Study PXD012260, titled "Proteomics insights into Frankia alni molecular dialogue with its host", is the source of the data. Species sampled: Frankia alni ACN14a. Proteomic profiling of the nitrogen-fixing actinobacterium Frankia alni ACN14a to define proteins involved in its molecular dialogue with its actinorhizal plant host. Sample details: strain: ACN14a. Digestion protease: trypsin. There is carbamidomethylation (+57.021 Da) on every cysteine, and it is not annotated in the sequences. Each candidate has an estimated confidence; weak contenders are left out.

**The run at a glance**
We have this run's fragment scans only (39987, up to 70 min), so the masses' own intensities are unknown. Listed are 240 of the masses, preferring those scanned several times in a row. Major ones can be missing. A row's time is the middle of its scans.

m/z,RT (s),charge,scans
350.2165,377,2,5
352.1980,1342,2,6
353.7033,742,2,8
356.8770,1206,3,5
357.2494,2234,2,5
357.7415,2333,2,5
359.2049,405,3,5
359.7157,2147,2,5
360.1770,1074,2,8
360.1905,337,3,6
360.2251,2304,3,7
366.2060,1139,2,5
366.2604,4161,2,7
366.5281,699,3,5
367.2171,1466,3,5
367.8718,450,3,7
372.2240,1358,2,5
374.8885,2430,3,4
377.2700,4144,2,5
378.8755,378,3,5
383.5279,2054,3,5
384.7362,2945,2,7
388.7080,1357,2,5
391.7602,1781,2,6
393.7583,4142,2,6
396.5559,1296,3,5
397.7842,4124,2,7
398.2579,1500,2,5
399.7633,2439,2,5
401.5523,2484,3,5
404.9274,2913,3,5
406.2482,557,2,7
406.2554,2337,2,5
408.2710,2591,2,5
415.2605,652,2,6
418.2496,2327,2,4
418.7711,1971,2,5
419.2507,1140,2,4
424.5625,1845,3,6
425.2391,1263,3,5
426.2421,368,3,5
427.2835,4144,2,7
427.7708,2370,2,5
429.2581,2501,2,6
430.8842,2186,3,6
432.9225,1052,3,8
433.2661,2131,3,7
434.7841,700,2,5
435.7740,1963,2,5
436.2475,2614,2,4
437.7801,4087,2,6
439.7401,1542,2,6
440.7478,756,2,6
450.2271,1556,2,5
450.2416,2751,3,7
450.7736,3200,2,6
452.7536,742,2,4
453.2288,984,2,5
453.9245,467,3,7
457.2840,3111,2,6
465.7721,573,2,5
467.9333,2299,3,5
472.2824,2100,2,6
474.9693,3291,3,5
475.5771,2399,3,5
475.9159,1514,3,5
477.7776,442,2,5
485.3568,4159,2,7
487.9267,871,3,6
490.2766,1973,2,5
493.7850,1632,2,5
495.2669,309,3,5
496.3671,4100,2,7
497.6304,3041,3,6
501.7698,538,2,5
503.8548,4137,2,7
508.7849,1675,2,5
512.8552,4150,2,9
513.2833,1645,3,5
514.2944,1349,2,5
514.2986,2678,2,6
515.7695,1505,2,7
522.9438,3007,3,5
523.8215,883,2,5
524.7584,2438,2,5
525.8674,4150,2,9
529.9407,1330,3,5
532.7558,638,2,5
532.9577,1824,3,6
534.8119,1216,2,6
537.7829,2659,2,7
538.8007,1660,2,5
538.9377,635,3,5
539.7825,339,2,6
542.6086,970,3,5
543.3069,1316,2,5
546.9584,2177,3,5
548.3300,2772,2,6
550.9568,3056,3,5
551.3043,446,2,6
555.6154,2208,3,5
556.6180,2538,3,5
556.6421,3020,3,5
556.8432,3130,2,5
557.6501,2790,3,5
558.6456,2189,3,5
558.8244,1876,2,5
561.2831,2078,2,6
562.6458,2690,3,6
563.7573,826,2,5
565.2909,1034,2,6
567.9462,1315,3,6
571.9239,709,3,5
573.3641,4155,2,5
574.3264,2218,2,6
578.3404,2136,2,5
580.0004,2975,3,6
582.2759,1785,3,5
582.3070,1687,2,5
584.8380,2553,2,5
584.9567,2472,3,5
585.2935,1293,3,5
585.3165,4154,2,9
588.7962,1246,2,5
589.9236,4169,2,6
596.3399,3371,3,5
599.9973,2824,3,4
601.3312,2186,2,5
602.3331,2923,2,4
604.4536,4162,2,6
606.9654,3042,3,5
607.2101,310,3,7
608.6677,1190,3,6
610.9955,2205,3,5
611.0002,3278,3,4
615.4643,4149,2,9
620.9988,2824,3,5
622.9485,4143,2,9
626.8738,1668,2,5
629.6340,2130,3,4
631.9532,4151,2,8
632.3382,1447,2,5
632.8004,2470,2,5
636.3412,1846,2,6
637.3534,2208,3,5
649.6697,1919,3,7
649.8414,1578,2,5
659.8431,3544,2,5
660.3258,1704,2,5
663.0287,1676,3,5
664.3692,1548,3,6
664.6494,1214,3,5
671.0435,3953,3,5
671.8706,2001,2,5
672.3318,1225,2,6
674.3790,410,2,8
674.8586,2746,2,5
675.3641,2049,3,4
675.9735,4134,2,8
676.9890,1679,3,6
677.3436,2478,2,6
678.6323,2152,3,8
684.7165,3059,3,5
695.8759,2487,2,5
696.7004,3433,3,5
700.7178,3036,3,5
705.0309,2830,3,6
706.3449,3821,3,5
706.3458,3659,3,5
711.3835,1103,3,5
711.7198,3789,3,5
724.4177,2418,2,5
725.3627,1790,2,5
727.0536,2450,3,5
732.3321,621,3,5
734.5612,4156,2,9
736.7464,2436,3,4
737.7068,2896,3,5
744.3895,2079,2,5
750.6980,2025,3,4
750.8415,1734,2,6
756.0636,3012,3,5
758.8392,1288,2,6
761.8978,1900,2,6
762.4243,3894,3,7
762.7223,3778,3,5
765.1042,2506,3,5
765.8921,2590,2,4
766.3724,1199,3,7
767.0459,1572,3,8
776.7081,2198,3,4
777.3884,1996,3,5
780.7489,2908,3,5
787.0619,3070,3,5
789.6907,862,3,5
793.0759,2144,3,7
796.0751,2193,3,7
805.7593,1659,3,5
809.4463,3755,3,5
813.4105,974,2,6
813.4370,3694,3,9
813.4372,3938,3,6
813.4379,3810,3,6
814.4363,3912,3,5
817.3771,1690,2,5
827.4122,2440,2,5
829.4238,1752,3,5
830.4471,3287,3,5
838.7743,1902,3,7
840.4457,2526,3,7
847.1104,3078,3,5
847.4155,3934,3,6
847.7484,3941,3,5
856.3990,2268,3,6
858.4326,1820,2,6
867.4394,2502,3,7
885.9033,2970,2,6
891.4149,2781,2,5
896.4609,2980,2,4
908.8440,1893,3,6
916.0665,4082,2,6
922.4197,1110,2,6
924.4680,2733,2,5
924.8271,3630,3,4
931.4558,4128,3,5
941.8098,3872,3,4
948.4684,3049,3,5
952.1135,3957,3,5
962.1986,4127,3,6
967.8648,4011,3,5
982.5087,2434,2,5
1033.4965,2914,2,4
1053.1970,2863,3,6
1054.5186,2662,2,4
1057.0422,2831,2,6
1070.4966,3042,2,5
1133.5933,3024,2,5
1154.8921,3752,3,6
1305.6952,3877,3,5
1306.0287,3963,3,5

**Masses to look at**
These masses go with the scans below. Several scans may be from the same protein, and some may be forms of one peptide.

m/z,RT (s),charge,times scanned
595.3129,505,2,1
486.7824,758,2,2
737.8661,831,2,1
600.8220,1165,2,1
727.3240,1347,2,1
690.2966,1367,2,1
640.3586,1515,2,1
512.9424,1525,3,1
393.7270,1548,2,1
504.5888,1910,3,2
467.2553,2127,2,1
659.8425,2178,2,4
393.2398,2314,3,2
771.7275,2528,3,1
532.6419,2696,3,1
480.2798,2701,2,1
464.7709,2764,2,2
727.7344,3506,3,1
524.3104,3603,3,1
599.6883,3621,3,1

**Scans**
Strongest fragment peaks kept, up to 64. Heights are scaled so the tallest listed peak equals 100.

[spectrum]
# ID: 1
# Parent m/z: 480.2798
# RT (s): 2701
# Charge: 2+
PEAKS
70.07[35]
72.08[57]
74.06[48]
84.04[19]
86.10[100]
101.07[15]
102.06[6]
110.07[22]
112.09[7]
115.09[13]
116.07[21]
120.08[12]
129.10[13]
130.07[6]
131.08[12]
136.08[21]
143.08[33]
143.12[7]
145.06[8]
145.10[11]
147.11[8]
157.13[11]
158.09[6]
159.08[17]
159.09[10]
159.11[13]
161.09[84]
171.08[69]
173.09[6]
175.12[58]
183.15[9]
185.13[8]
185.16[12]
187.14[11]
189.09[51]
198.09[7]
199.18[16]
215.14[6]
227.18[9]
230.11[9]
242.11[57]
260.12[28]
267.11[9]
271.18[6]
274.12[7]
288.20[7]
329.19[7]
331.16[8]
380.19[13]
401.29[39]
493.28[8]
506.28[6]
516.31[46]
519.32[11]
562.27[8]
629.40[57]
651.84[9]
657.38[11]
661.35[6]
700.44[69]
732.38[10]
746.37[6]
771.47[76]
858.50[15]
Top candidate: TSAALDLLR (near certain)
From: Adenylate cyclase (FRAAL6555, Q0RBK6)
Ions assigned:
ion	m/z
a1	74.06
imm. L/I	86.10
imm. R-NH3	112.09
int AA-CO	115.09
int SA-CO	131.08
int AA	143.08
int AL-CO	157.13
y1-NH3	158.09
int SA	159.08
a2	161.09
b2-H2O	171.08
y1	175.12
int AL	185.13
b2	189.09
int LL-CO	199.18
int LL	227.18
int SAA	230.11
b3-H2O	242.11
b3	260.12
y2-NH3	271.18
y2	288.20
b4	331.16
y3	401.29
y4	516.31
y5	629.40
y6	700.44
y7	771.47
y8	858.50

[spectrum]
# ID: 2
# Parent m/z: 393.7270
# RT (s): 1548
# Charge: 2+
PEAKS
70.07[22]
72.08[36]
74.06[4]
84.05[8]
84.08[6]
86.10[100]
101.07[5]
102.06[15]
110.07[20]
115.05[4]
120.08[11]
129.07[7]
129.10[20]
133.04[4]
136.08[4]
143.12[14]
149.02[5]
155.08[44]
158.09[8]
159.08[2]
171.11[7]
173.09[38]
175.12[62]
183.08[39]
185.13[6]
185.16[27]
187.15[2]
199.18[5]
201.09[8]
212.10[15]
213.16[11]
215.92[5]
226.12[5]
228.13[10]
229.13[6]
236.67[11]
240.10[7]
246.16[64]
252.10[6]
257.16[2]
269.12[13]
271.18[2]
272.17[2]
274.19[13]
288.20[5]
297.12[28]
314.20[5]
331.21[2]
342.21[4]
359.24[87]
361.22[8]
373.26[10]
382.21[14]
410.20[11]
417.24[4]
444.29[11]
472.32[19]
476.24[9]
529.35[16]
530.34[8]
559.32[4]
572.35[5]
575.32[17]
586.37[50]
Top candidate: EAGGLLAR (near certain)
From: Inositol-1-monophosphatase (suhB, Q0RP12)
Ions assigned:
ion	m/z
imm. E-H2O	84.05
imm. L/I	86.10
int AG-CO	101.07
a1	102.06
int GG	115.05
int AG	129.07
int GL-CO	143.12
y1-NH3	158.09
int GL	171.11
a2	173.09
y1	175.12
b2-H2O	183.08
int LA	185.13
b2	201.09
int GGL	228.13
y2-NH3	229.13
y4++	236.67
b3-H2O	240.10
y2	246.16
b4-H2O	297.12
y3-NH3	342.21
y3	359.24
b5-H2O	410.20
y4	472.32
y5	529.35
y6	586.37

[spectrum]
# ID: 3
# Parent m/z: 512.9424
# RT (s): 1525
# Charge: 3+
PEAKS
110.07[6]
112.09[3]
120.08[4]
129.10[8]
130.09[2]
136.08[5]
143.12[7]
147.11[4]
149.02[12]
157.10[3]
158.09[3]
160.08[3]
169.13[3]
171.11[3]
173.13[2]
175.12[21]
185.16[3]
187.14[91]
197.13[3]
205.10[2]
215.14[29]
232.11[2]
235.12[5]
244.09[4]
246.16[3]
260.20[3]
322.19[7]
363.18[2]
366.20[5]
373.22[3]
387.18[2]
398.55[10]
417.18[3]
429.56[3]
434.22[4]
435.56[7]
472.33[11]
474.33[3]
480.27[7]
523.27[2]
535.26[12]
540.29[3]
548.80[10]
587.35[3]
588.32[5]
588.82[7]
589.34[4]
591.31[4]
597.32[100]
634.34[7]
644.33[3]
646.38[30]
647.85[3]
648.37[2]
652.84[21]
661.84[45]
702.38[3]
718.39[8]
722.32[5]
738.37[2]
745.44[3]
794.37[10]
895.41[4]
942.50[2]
Top candidate: TLEPHTRDDLLAR (near certain)
From: Adenylate cyclase (FRAAL6555, Q0RBK6)
Ions assigned:
ion	m/z
imm. H	110.07
imm. R-NH3	112.09
y1-NH3	158.09
y1	175.12
a2	187.14
b2-H2O	197.13
b2	215.14
int PH	235.12
y2	246.16
y10+++	398.55
y4	472.33
y8++	480.27
y9-NH3++	540.29
y9++	548.80
y5	587.35
y10-H2O++	588.32
y10++	597.32
y11-H2O++	652.84
y11++	661.84
y6	702.38
y12++	718.39
int PHTRDD	722.32
y8-NH3	942.50

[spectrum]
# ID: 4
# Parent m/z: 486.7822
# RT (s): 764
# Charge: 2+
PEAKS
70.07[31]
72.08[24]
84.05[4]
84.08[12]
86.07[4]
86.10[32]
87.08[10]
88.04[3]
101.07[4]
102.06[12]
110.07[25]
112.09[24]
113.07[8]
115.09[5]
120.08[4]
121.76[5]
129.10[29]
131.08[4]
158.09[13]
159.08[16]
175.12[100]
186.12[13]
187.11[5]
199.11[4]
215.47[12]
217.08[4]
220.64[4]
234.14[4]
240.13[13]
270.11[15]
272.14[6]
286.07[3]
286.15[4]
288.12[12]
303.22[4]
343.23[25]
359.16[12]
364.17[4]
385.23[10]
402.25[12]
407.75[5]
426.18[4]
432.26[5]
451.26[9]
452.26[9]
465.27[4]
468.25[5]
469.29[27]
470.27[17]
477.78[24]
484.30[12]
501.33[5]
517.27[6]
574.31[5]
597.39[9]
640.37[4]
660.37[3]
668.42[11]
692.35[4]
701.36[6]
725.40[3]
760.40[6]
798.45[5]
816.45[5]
Top candidate: ASEALVARR (near certain)
From: Inositol-1-monophosphatase (suhB, Q0RP12)
Ions assigned:
ion	m/z
imm. V	72.08
imm. E-H2O	84.05
imm. L/I	86.10
imm. E	102.06
imm. R-NH3	112.09
a2	131.08
y1-NH3	158.09
b2	159.08
y1	175.12
int SE	217.08
b3-H2O	270.11
b3	288.12
y6++	343.23
b4	359.16
y3-NH3	385.23
y3	402.25
y7++	407.75
y8++	451.26
prec-H2O++	477.78
y4-NH3	484.30
y4	501.33
y5-NH3	597.39
y6-NH3	668.42
b8	798.45

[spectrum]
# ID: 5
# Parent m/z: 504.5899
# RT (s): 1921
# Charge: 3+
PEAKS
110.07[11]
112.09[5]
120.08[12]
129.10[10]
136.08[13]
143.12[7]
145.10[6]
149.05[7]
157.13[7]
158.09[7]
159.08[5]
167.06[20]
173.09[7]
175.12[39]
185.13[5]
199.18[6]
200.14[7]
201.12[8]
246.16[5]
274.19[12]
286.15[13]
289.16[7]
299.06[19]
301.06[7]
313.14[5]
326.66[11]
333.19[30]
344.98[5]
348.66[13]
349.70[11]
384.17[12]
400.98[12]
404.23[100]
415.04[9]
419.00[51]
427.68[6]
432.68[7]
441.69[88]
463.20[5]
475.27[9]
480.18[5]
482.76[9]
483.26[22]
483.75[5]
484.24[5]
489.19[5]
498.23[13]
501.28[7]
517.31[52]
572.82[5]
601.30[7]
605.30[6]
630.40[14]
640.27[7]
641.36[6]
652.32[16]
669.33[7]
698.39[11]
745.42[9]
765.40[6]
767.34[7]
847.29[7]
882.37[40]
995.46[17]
Top candidate: DDHRTAADLLASAR (near certain)
From: Adenylate cyclase (FRAAL6555, Q0RBK6)
Ions assigned:
ion	m/z
imm. H	110.07
imm. R-NH3	112.09
int TA-CO	145.10
int LA-CO	157.13
y1-NH3	158.09
int AS	159.08
int TA	173.09
y1	175.12
int LA	185.13
y2	246.16
b5++	313.14
y3	333.19
b6++	348.66
b7++	384.17
y4	404.23
b8-H2O++	432.68
b8++	441.69
b9++	498.23
y5	517.31
y11++	572.82
y6	630.40
y12++	641.36
b13++	669.33
y7	745.42
b7	767.34
b8	882.37
b9	995.46

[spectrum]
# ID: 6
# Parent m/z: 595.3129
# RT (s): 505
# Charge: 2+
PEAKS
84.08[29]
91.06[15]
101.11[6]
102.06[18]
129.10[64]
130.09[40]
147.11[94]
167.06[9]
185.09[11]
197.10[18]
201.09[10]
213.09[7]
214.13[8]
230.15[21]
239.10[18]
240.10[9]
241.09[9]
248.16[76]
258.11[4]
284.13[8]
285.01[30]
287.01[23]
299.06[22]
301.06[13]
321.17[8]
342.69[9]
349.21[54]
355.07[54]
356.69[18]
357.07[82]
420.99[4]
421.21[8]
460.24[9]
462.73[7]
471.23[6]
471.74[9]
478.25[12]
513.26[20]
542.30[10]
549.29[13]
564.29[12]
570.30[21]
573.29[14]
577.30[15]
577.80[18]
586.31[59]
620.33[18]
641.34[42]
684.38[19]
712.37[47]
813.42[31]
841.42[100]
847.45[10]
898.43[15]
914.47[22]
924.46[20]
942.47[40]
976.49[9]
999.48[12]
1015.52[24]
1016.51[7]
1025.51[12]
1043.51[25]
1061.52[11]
Top candidate: GREGAVAAETTK (near certain)
From: Inositol-1-monophosphatase (suhB, Q0RP12)
Ions assigned:
ion	m/z
imm. K-NH3	84.08
imm. K	101.11
imm. E	102.06
y1-H2O	129.10
y1-NH3	130.09
y1	147.11
b2-NH3	197.10
int AE	201.09
b2	214.13
y2-H2O	230.15
y2	248.16
int EGA	258.11
b7++	321.17
y3	349.21
b8++	356.69
b9++	421.21
y4-H2O	460.24
b10-H2O++	462.73
b5	471.23
b10++	471.74
y4	478.25
b11-H2O++	513.26
a6	542.30
y5	549.29
b6	570.30
prec-H2O++	586.31
y6	620.33
b7	641.34
a8	684.38
b8	712.37
a9	813.42
b9	841.42
y9	847.45
a10	914.47
b10-H2O	924.46
b10	942.47
a11	1015.52
b11-H2O	1025.51
b11	1043.51

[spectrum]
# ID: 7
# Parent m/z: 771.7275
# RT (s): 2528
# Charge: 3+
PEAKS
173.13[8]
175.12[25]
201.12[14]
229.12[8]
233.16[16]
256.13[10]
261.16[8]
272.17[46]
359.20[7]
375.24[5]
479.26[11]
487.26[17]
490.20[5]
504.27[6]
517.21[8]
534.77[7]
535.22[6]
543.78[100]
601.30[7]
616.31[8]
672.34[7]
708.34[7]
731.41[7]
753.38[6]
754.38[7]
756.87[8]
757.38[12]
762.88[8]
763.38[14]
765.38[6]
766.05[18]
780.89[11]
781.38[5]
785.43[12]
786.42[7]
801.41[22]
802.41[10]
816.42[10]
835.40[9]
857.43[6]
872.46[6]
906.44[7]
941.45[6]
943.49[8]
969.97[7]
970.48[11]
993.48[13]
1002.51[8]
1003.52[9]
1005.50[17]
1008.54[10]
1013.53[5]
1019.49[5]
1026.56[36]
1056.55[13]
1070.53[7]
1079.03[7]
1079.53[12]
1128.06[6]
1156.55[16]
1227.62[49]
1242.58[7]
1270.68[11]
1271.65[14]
Top candidate: RFPAEALPMVDERPAEEVTR (near certain)
From: Adenylate cyclase (FRAAL6555, Q0RBK6)
Ions assigned:
ion	m/z
int VT-CO	173.13
y1	175.12
int VT	201.12
int EV	229.12
y3	375.24
y8++	479.26
y4	504.27
y9-H2O++	534.77
y9++	543.78
b5	601.30
y5-NH3	616.31
b6	672.34
b13++	756.87
b13++ isotope	757.38
prec-NH3+++	766.05
b7	785.43
y7	801.41
b17++	969.97
b17++ isotope	970.48
y18++	1005.50
b9	1013.53
y19-NH3++	1070.53
y19++	1079.03
y19++ isotope	1079.53
b11	1227.62

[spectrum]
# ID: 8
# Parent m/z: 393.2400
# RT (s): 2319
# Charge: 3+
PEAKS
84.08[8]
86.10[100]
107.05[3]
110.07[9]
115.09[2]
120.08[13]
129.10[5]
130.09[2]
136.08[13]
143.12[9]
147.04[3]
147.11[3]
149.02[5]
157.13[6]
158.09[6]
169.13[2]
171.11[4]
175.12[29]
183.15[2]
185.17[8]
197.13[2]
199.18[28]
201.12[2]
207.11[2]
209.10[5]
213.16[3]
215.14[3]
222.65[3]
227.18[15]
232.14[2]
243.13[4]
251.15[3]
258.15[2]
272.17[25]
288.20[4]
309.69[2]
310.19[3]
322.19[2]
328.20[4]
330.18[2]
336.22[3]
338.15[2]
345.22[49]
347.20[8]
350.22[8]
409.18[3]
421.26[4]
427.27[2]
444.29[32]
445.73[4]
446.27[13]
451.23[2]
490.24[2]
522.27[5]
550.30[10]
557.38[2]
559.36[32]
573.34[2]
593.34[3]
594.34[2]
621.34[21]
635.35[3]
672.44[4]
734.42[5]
Top candidate: VLHAEALVGLR (near certain)
From: Adenylate cyclase (FRAAL6555, Q0RBK6)
Ions assigned:
ion	m/z
imm. L/I	86.10
imm. H	110.07
int GL-CO	143.12
y1-NH3	158.09
int GL	171.11
y1	175.12
a2	185.17
int HA	209.10
b2	213.16
y4++	222.65
int LH	251.15
y2	288.20
int LHA	322.19
y3-NH3	328.20
int HAE	338.15
y3	345.22
b3	350.22
int HAEA	409.18
b4	421.26
y4-NH3	427.27
y4	444.29
int LHAE	451.23
b5	550.30
y5	557.38
a6	593.34
b6	621.34
b7	734.42

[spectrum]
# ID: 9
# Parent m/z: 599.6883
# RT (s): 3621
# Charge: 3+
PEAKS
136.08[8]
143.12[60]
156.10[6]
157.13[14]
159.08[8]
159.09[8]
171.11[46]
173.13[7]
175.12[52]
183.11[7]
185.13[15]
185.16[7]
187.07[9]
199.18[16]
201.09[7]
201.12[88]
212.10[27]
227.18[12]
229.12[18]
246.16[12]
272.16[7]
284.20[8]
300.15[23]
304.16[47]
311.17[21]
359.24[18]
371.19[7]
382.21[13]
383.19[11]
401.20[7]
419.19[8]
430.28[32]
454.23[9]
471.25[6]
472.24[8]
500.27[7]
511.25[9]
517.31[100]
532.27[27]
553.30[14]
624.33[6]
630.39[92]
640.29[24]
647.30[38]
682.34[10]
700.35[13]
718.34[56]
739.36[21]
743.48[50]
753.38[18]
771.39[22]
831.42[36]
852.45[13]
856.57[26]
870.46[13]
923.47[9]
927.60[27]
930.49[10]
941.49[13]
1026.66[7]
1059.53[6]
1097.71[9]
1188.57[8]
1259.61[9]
Top candidate: AVEATVEAVALLLSALAR (near certain)
From: Adenylate cyclase (FRAAL6555, Q0RBK6)
Ions assigned:
ion	m/z
a2	143.12
int AL-CO	157.13
int SA	159.08
b2	171.11
int TV-CO	173.13
y1	175.12
int TV-H2O	183.11
int AL	185.13
int LL-CO	199.18
int EA	201.09
int TV	201.12
int LL	227.18
y2	246.16
a3	272.16
int VAL	284.20
b3	300.15
y3	359.24
b4	371.19
int VEAT	401.20
y4	430.28
b5-H2O	454.23
b5	472.24
y5	517.31
b6-H2O	553.30
y6	630.39
b7-H2O	682.34
b7	700.35
y7	743.48
b8-H2O	753.38
b8	771.39
b9-H2O	852.45
y8	856.57
b9	870.46
y9	927.60
b10	941.49
y10	1026.66
y11	1097.71
Further peaks fit a co-eluting peptide: DIPNVAEEVLADLDER, charge 3, m/z 599.97; its peaks: b2 229.12, y2 304.16, y3 419.19, y4 532.27, y5 647.30, y6 718.34, b7 739.36, y7 831.42, y8 930.49, y9 1059.53, y10 1188.57, y11 1259.61

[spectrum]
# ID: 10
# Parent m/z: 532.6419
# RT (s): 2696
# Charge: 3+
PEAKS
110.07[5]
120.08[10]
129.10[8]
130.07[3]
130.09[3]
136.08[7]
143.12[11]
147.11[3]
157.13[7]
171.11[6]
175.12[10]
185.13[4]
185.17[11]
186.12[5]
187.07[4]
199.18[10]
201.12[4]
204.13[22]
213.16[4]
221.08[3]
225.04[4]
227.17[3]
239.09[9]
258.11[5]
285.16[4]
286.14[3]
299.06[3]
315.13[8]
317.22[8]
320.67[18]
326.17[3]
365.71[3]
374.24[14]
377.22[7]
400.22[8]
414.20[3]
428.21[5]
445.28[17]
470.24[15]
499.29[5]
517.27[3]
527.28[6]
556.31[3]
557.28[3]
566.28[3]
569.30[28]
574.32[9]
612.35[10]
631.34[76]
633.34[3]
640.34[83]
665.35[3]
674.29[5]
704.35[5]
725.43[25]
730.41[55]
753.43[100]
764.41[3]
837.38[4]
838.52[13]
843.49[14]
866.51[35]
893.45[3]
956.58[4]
Top candidate: RSPEVALIVGEAGIGK (near certain)
From: Adenylate cyclase (FRAAL6555, Q0RBK6)
Ions assigned:
ion	m/z
y1-H2O	129.10
y1-NH3	130.09
int VA-CO	143.12
y1	147.11
int AL-CO	157.13
int VA	171.11
int AL	185.13
int IV-CO	185.17
y2-H2O	186.12
int GE	187.07
int LI-CO	199.18
y2	204.13
int IV	213.16
int LI	227.17
int GEA	258.11
b5++	285.16
int VGE	286.14
int GEAG	315.13
y3	317.22
b6++	320.67
int PEV	326.17
y8++	365.71
y4	374.24
b7++	377.22
y5	445.28
b4	470.24
y6-H2O	556.31
b5	569.30
y6	574.32
a6	612.35
y7	631.34
b6	640.34
a7	725.43
y8	730.41
b7	753.43
a8	838.52
y9	843.49
b8	866.51
y10	956.58

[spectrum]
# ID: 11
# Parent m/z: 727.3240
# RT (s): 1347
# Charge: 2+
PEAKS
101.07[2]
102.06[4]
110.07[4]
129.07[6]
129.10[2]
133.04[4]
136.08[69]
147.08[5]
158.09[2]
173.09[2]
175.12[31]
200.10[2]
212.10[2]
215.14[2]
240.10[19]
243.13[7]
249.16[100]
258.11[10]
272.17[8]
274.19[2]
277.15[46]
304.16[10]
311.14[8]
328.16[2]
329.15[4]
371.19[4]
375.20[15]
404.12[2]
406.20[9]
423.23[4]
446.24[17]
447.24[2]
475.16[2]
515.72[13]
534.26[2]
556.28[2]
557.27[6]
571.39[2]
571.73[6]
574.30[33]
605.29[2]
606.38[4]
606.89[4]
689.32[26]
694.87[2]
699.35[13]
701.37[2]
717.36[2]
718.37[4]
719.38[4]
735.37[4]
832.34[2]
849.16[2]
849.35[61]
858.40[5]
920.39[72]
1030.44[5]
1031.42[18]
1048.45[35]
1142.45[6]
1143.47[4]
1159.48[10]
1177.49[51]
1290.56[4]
Top candidate: YLEQACDQAAER (near certain)
From: Adenylate cyclase (FRAAL6555, Q0RBK6)
Ions assigned:
ion	m/z
imm. Q	101.07
imm. E	102.06
imm. C(cam)	133.04
imm. Y	136.08
y1-NH3	158.09
y1	175.12
int QA	200.10
int LE-CO	215.14
int EQ-H2O	240.10
int LE	243.13
a2	249.16
int EQ	258.11
b2	277.15
y2	304.16
int EQA-H2O	311.14
int EQA	329.15
int LEQ	371.19
y3	375.20
int CDQ	404.12
b3	406.20
y4	446.24
int QACD	475.16
y9-H2O++	515.72
b4	534.26
y5-H2O	556.28
y5-NH3	557.27
y5	574.30
y6	689.32
y7	849.35
y8	920.39
y9-H2O	1030.44
y9-NH3	1031.42
y9	1048.45
y10-H2O	1159.48
y10	1177.49

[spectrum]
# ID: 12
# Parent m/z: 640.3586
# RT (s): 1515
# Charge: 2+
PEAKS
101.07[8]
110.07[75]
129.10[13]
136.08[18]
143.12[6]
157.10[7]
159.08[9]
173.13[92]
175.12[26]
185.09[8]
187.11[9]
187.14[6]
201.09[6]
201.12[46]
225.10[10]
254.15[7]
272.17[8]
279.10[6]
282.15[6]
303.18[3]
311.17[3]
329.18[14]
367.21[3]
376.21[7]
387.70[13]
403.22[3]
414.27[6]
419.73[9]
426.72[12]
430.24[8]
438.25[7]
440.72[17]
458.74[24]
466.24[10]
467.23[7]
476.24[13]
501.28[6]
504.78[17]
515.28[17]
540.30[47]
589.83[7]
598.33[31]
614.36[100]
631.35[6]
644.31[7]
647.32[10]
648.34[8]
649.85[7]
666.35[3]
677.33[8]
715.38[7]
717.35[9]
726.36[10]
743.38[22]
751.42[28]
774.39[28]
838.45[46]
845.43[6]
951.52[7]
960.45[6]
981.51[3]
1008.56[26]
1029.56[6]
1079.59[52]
Top candidate: TVAGLSHPLTGAR (near certain)
From: Adenylate cyclase (FRAAL6555, Q0RBK6)
Ions assigned:
ion	m/z
imm. H	110.07
a2	173.13
y1	175.12
b2	201.12
int SH	225.10
b3-H2O	254.15
y3	303.18
b4-H2O	311.17
b4	329.18
y7-H2O++	367.21
y7++	376.21
y8++	419.73
y10++	504.78
y11++	540.30
y6	614.36
prec-H2O++	631.35
b7-H2O	648.34
b7	666.35
y7	751.42
y8	838.45
y10	1008.56
y11	1079.59
Further peaks fit a co-eluting peptide: SAYDAPPAYGNR, charge 2, m/z 641.29; its peaks: b2 159.08, y6 677.33, y7 774.39, y8 845.43, y9 960.45

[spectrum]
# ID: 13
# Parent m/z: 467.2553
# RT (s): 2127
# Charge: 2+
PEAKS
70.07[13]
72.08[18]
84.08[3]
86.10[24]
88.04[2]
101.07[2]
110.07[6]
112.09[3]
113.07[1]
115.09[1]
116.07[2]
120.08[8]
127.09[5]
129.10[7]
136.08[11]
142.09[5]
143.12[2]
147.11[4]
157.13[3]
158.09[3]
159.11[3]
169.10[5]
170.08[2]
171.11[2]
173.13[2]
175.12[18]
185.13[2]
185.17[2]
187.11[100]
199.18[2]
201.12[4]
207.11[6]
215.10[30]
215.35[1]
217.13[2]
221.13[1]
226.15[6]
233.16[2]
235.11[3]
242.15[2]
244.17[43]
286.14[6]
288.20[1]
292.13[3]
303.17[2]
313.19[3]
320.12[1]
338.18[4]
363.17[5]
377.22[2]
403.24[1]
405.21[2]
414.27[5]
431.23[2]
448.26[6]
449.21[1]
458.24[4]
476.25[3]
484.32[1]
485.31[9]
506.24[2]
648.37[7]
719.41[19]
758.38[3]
Top candidate: DVAYAGLPK (near certain)
From: Adenylate cyclase (FRAAL6555, Q0RBK6)
Ions assigned:
ion	m/z
imm. P	70.07
imm. V	72.08
imm. K-NH3	84.08
imm. L/I	86.10
a1	88.04
y1-H2O	129.10
imm. Y	136.08
int VA-CO	143.12
y1	147.11
int VA	171.11
a2	187.11
int AY-CO	207.11
b2	215.10
y2-H2O	226.15
int AY	235.11
int AGL	242.15
y2	244.17
b3	286.14
int YAG	292.13
int AYAG	363.17
int VAYA	405.21
y4	414.27
b4	449.21
y5	485.31
y6	648.37
y7	719.41

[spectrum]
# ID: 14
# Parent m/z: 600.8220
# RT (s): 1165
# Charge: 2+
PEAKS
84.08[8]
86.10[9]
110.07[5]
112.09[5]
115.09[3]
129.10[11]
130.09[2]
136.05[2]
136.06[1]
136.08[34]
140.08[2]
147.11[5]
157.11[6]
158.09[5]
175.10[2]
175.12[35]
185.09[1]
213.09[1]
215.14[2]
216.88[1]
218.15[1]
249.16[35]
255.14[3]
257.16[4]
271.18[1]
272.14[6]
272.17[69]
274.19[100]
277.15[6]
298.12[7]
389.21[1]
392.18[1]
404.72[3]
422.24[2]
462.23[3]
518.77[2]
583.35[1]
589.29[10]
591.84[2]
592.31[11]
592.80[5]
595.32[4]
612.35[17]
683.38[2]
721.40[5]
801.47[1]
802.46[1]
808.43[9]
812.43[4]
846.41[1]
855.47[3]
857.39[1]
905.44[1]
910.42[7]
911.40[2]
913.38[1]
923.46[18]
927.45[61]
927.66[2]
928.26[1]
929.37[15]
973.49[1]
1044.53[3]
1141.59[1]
Top candidate: RAVAVDAEDVR (near certain)
From: Adenylate cyclase (FRAAL6555, Q0RBK6)
Ions assigned:
ion	m/z
imm. R-NH3	112.09
y1-H2O	157.11
y1-NH3	158.09
y1	175.12
y2-NH3	257.16
y2	274.19
y3	389.21
y5	589.29
prec-NH3++	592.31
b6-NH3	595.32
b6	612.35
b8	812.43
y8-NH3	857.39
b9-NH3	910.42
b9	927.45
y9	973.49
y10	1044.53
Further peaks fit a co-eluting peptide: YLDSGGGKGFAK, charge 2, m/z 600.31; its peaks: y1 147.11, y2 218.15, b2 277.15, b3 392.18, y4 422.24, y8 721.40, y9 808.43, y10 923.46

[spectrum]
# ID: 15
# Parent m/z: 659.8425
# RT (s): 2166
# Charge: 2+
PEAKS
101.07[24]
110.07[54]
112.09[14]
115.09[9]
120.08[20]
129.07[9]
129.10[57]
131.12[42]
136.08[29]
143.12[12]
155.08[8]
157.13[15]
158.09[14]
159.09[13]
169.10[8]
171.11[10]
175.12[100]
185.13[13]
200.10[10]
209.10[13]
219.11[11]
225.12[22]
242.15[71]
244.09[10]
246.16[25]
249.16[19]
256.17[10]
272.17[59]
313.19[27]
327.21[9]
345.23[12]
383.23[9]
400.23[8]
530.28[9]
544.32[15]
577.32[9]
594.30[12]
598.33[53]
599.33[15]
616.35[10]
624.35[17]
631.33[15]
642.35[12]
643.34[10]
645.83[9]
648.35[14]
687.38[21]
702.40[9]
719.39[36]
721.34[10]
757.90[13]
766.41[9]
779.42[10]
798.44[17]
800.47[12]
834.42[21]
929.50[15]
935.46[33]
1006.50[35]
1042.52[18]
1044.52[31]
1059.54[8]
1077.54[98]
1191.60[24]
Top candidate: LQAATDAAMTGLR (near certain)
From: VWFA domain-containing protein (FRAAL0704, Q0RST1)
Ions assigned:
ion	m/z
imm. Q	101.07
imm. R-NH3	112.09
y1-NH3	158.09
y1	175.12
b2-NH3	225.12
b2	242.15
b3	313.19
y3	345.23
y5	577.32
y12-H2O++	594.30
y6-NH3	631.33
y6	648.35
y7	719.39
y8	834.42
y9	935.46
y10	1006.50
y11-H2O	1059.54
y11	1077.54

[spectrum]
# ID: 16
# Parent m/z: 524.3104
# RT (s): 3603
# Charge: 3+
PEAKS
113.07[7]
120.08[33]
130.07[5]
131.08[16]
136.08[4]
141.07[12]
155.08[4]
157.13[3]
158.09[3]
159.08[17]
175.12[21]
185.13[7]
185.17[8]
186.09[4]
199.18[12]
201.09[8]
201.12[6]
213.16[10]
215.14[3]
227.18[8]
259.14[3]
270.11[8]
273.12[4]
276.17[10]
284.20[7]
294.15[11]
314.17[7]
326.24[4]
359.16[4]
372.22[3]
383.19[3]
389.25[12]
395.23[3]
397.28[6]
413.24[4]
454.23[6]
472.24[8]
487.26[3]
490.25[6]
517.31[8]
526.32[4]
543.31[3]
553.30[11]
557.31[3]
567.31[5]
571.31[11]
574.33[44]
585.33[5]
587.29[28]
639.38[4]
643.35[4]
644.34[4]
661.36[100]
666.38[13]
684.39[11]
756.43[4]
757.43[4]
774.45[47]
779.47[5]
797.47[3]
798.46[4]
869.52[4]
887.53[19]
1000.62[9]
Top candidate: GTEALVLLLSGQLTR (near certain)
From: Adenylate cyclase (FRAAL6555, Q0RBK6)
Ions assigned:
ion	m/z
a2	131.08
b2-H2O	141.07
int AL-CO	157.13
y1-NH3	158.09
b2	159.08
y1	175.12
int AL	185.13
int LV-CO	185.17
int GQ	186.09
int LL-CO	199.18
int EA	201.09
int LS	201.12
int LV	213.16
int LT	215.14
int LL	227.18
y2-NH3	259.14
b3-H2O	270.11
int SGQ	273.12
y2	276.17
int ALV	284.20
int EAL	314.17
int LVL	326.24
b4	359.16
y3-NH3	372.22
y3	389.25
int ALVL	397.28
int EALV	413.24
b5-H2O	454.23
b5	472.24
y4	517.31
a6	543.31
b6-H2O	553.30
b6	571.31
y5	574.33
y6-H2O	643.35
y6-NH3	644.34
y6	661.36
b7-H2O	666.38
b7	684.39
y7-H2O	756.43
y7-NH3	757.43
y7	774.45
b8-H2O	779.47
b8	797.47
y8-H2O	869.52
y8	887.53
y9	1000.62

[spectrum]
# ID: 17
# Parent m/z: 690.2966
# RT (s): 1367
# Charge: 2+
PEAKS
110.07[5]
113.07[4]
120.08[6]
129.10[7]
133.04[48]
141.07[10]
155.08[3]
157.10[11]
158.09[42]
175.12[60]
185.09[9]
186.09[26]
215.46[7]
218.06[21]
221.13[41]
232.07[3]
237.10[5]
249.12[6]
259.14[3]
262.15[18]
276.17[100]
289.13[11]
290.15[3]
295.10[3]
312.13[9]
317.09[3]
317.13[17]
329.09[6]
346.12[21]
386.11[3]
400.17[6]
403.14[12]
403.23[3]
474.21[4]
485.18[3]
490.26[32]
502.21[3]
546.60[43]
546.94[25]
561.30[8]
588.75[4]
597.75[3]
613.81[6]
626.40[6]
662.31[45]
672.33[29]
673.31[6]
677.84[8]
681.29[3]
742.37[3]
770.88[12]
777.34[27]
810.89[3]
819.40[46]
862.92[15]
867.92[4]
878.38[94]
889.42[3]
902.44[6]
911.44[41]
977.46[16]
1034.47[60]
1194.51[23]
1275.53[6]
Top candidate: NACGVTDGDSLDR (near certain)
From: Adenylate cyclase (FRAAL6555, Q0RBK6)
Ions assigned:
ion	m/z
int GV-CO	129.10
imm. C(cam)	133.04
int GV	157.10
a2	158.09
y1	175.12
b2	186.09
int CG	218.06
int AC	232.07
y2	290.15
int CGV	317.13
b3-NH3	329.09
b3	346.12
b4-NH3	386.11
b4	403.14
y3	403.23
a5	474.21
b5-NH3	485.18
y4	490.26
b5	502.21
y11-H2O++	588.75
y11++	597.75
y6	662.31
prec-H2O++	681.29
y7	777.34
y8	878.38
y9	977.46
y10	1034.47
y11	1194.51

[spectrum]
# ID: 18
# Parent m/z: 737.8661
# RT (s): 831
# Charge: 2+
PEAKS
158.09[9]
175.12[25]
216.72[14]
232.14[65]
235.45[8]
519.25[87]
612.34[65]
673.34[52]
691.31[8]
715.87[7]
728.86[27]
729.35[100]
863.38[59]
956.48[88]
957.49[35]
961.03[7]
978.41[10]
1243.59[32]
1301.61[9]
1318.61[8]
Top candidate: RLVQDTAGDSAEGR (near certain)
From: Adenylate cyclase (FRAAL6555, Q0RBK6)
Ions assigned:
ion	m/z
y1-NH3	158.09
y1	175.12
y2	232.14
y5	519.25
b5	612.34
y7	691.31
prec-H2O++	728.86
prec-NH3++	729.35
y9	863.38
b9	956.48
y10	978.41
b12	1243.59
y13-NH3	1301.61
y13	1318.61

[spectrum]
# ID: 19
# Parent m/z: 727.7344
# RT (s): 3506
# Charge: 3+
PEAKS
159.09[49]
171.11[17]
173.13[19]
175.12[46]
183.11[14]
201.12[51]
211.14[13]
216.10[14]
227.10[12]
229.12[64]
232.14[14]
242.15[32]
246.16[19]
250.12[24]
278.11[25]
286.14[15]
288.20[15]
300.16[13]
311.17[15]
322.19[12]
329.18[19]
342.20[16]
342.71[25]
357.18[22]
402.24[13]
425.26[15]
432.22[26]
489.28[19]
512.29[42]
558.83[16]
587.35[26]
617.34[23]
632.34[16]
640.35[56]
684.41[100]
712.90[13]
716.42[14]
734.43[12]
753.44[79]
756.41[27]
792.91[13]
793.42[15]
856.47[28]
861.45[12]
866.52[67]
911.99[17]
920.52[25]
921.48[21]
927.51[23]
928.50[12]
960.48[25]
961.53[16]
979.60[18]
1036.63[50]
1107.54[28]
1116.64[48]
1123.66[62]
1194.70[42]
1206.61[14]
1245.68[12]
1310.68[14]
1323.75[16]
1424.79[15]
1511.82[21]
Top candidate: IDLQSLSTEASGLLLQSHLR (near certain)
From: Adenylate cyclase (FRAAL6555, Q0RBK6)
Ions assigned:
ion	m/z
int GL	171.11
y1	175.12
a2	201.12
int QS	216.10
b2	229.12
int LQ	242.15
y2	288.20
int LQS-H2O	311.17
int LQS	329.18
b3	342.20
int DLQ	357.18
y3	425.26
y4	512.29
y5	640.35
y13++	712.90
y6	753.44
y14++	756.41
y16++	856.47
y7	866.52
y17-NH3++	911.99
y8	979.60
y9	1036.63
y10	1123.66
y11	1194.70
y12	1323.75
y13	1424.79
y14	1511.82

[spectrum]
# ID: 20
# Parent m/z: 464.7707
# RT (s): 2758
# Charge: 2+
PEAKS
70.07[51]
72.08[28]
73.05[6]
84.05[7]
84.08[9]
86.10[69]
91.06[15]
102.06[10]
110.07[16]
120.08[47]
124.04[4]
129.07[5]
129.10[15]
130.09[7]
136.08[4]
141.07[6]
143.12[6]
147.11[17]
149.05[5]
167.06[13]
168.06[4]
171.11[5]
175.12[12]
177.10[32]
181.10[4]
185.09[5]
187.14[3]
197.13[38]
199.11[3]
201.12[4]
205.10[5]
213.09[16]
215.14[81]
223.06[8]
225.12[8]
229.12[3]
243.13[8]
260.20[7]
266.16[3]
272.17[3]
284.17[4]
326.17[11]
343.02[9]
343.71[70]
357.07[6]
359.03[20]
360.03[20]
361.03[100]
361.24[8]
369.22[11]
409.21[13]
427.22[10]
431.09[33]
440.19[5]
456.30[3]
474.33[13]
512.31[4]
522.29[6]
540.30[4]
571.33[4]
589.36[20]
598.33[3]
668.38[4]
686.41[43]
Top candidate: ELPDLTLK (near certain)
From: Adenylate cyclase (FRAAL6555, Q0RBK6)
Ions assigned:
ion	m/z
imm. P	70.07
imm. E-H2O	84.05
imm. K-NH3	84.08
imm. L/I	86.10
a1	102.06
y1-H2O	129.10
y1-NH3	130.09
y1	147.11
int PD-CO	185.09
int DL-CO	201.12
int PD	213.09
a2	215.14
b2-H2O	225.12
int DL	229.12
b2	243.13
y2	260.20
int LPD	326.17
y6++	343.71
y3	361.24
int PDLT	427.22
y4	474.33
int PDLTL	540.30
y5	589.36
y6	686.41

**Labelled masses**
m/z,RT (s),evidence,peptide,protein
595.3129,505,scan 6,GREGAVAAETTK,suhB
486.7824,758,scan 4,ASEALVARR,suhB
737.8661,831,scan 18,RLVQDTAGDSAEGR,Adenylate cyclase (Q0RBK6)
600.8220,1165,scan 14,RAVAVDAEDVR,Adenylate cyclase (Q0RBK6)
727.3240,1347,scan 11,YLEQACDQAAER,Adenylate cyclase (Q0RBK6)
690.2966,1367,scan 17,NACGVTDGDSLDR,Adenylate cyclase (Q0RBK6)
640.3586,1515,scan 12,TVAGLSHPLTGAR,Adenylate cyclase (Q0RBK6)
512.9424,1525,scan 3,TLEPHTRDDLLAR,Adenylate cyclase (Q0RBK6)
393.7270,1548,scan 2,EAGGLLAR,suhB
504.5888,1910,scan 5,DDHRTAADLLASAR,Adenylate cyclase (Q0RBK6)
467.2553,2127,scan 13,DVAYAGLPK,Adenylate cyclase (Q0RBK6)
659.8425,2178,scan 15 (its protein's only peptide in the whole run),LQAATDAAMTGLR,VWFA domain-containing protein (Q0RST1) (rests on one peptide)
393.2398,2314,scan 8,VLHAEALVGLR,Adenylate cyclase (Q0RBK6)
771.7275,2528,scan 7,RFPAEALPMVDERPAEEVTR,Adenylate cyclase (Q0RBK6)
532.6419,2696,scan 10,RSPEVALIVGEAGIGK,Adenylate cyclase (Q0RBK6)
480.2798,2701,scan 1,TSAALDLLR,Adenylate cyclase (Q0RBK6)
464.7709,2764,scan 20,ELPDLTLK,Adenylate cyclase (Q0RBK6)
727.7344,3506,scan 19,IDLQSLSTEASGLLLQSHLR,Adenylate cyclase (Q0RBK6)
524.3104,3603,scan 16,GTEALVLLLSGQLTR,Adenylate cyclase (Q0RBK6)
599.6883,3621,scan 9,AVEATVEAVALLLSALAR,Adenylate cyclase (Q0RBK6)

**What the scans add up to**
- Scans 1, 3, 5, 7, 8, 9, 10, 11, 12, 13, 14, 16, 17, 18, 19 and 20: 16 peptides of Adenylate cyclase (FRAAL6555, Q0RBK6). These scans cover residues 132-145, 207-214, 265-280, 322-334, 342-354, 399-416, 470-489, 492-504, 582-601, 631-639, 712-725, 742-752, 898-912, 996-1007, 1071-1079 and 1120-1130 of its 1282 residues.
- Scans 2, 4 and 6: 3 peptides of Inositol-1-monophosphatase (suhB, Q0RP12). These scans cover residues 20-39 and 52-60 of its 268 residues.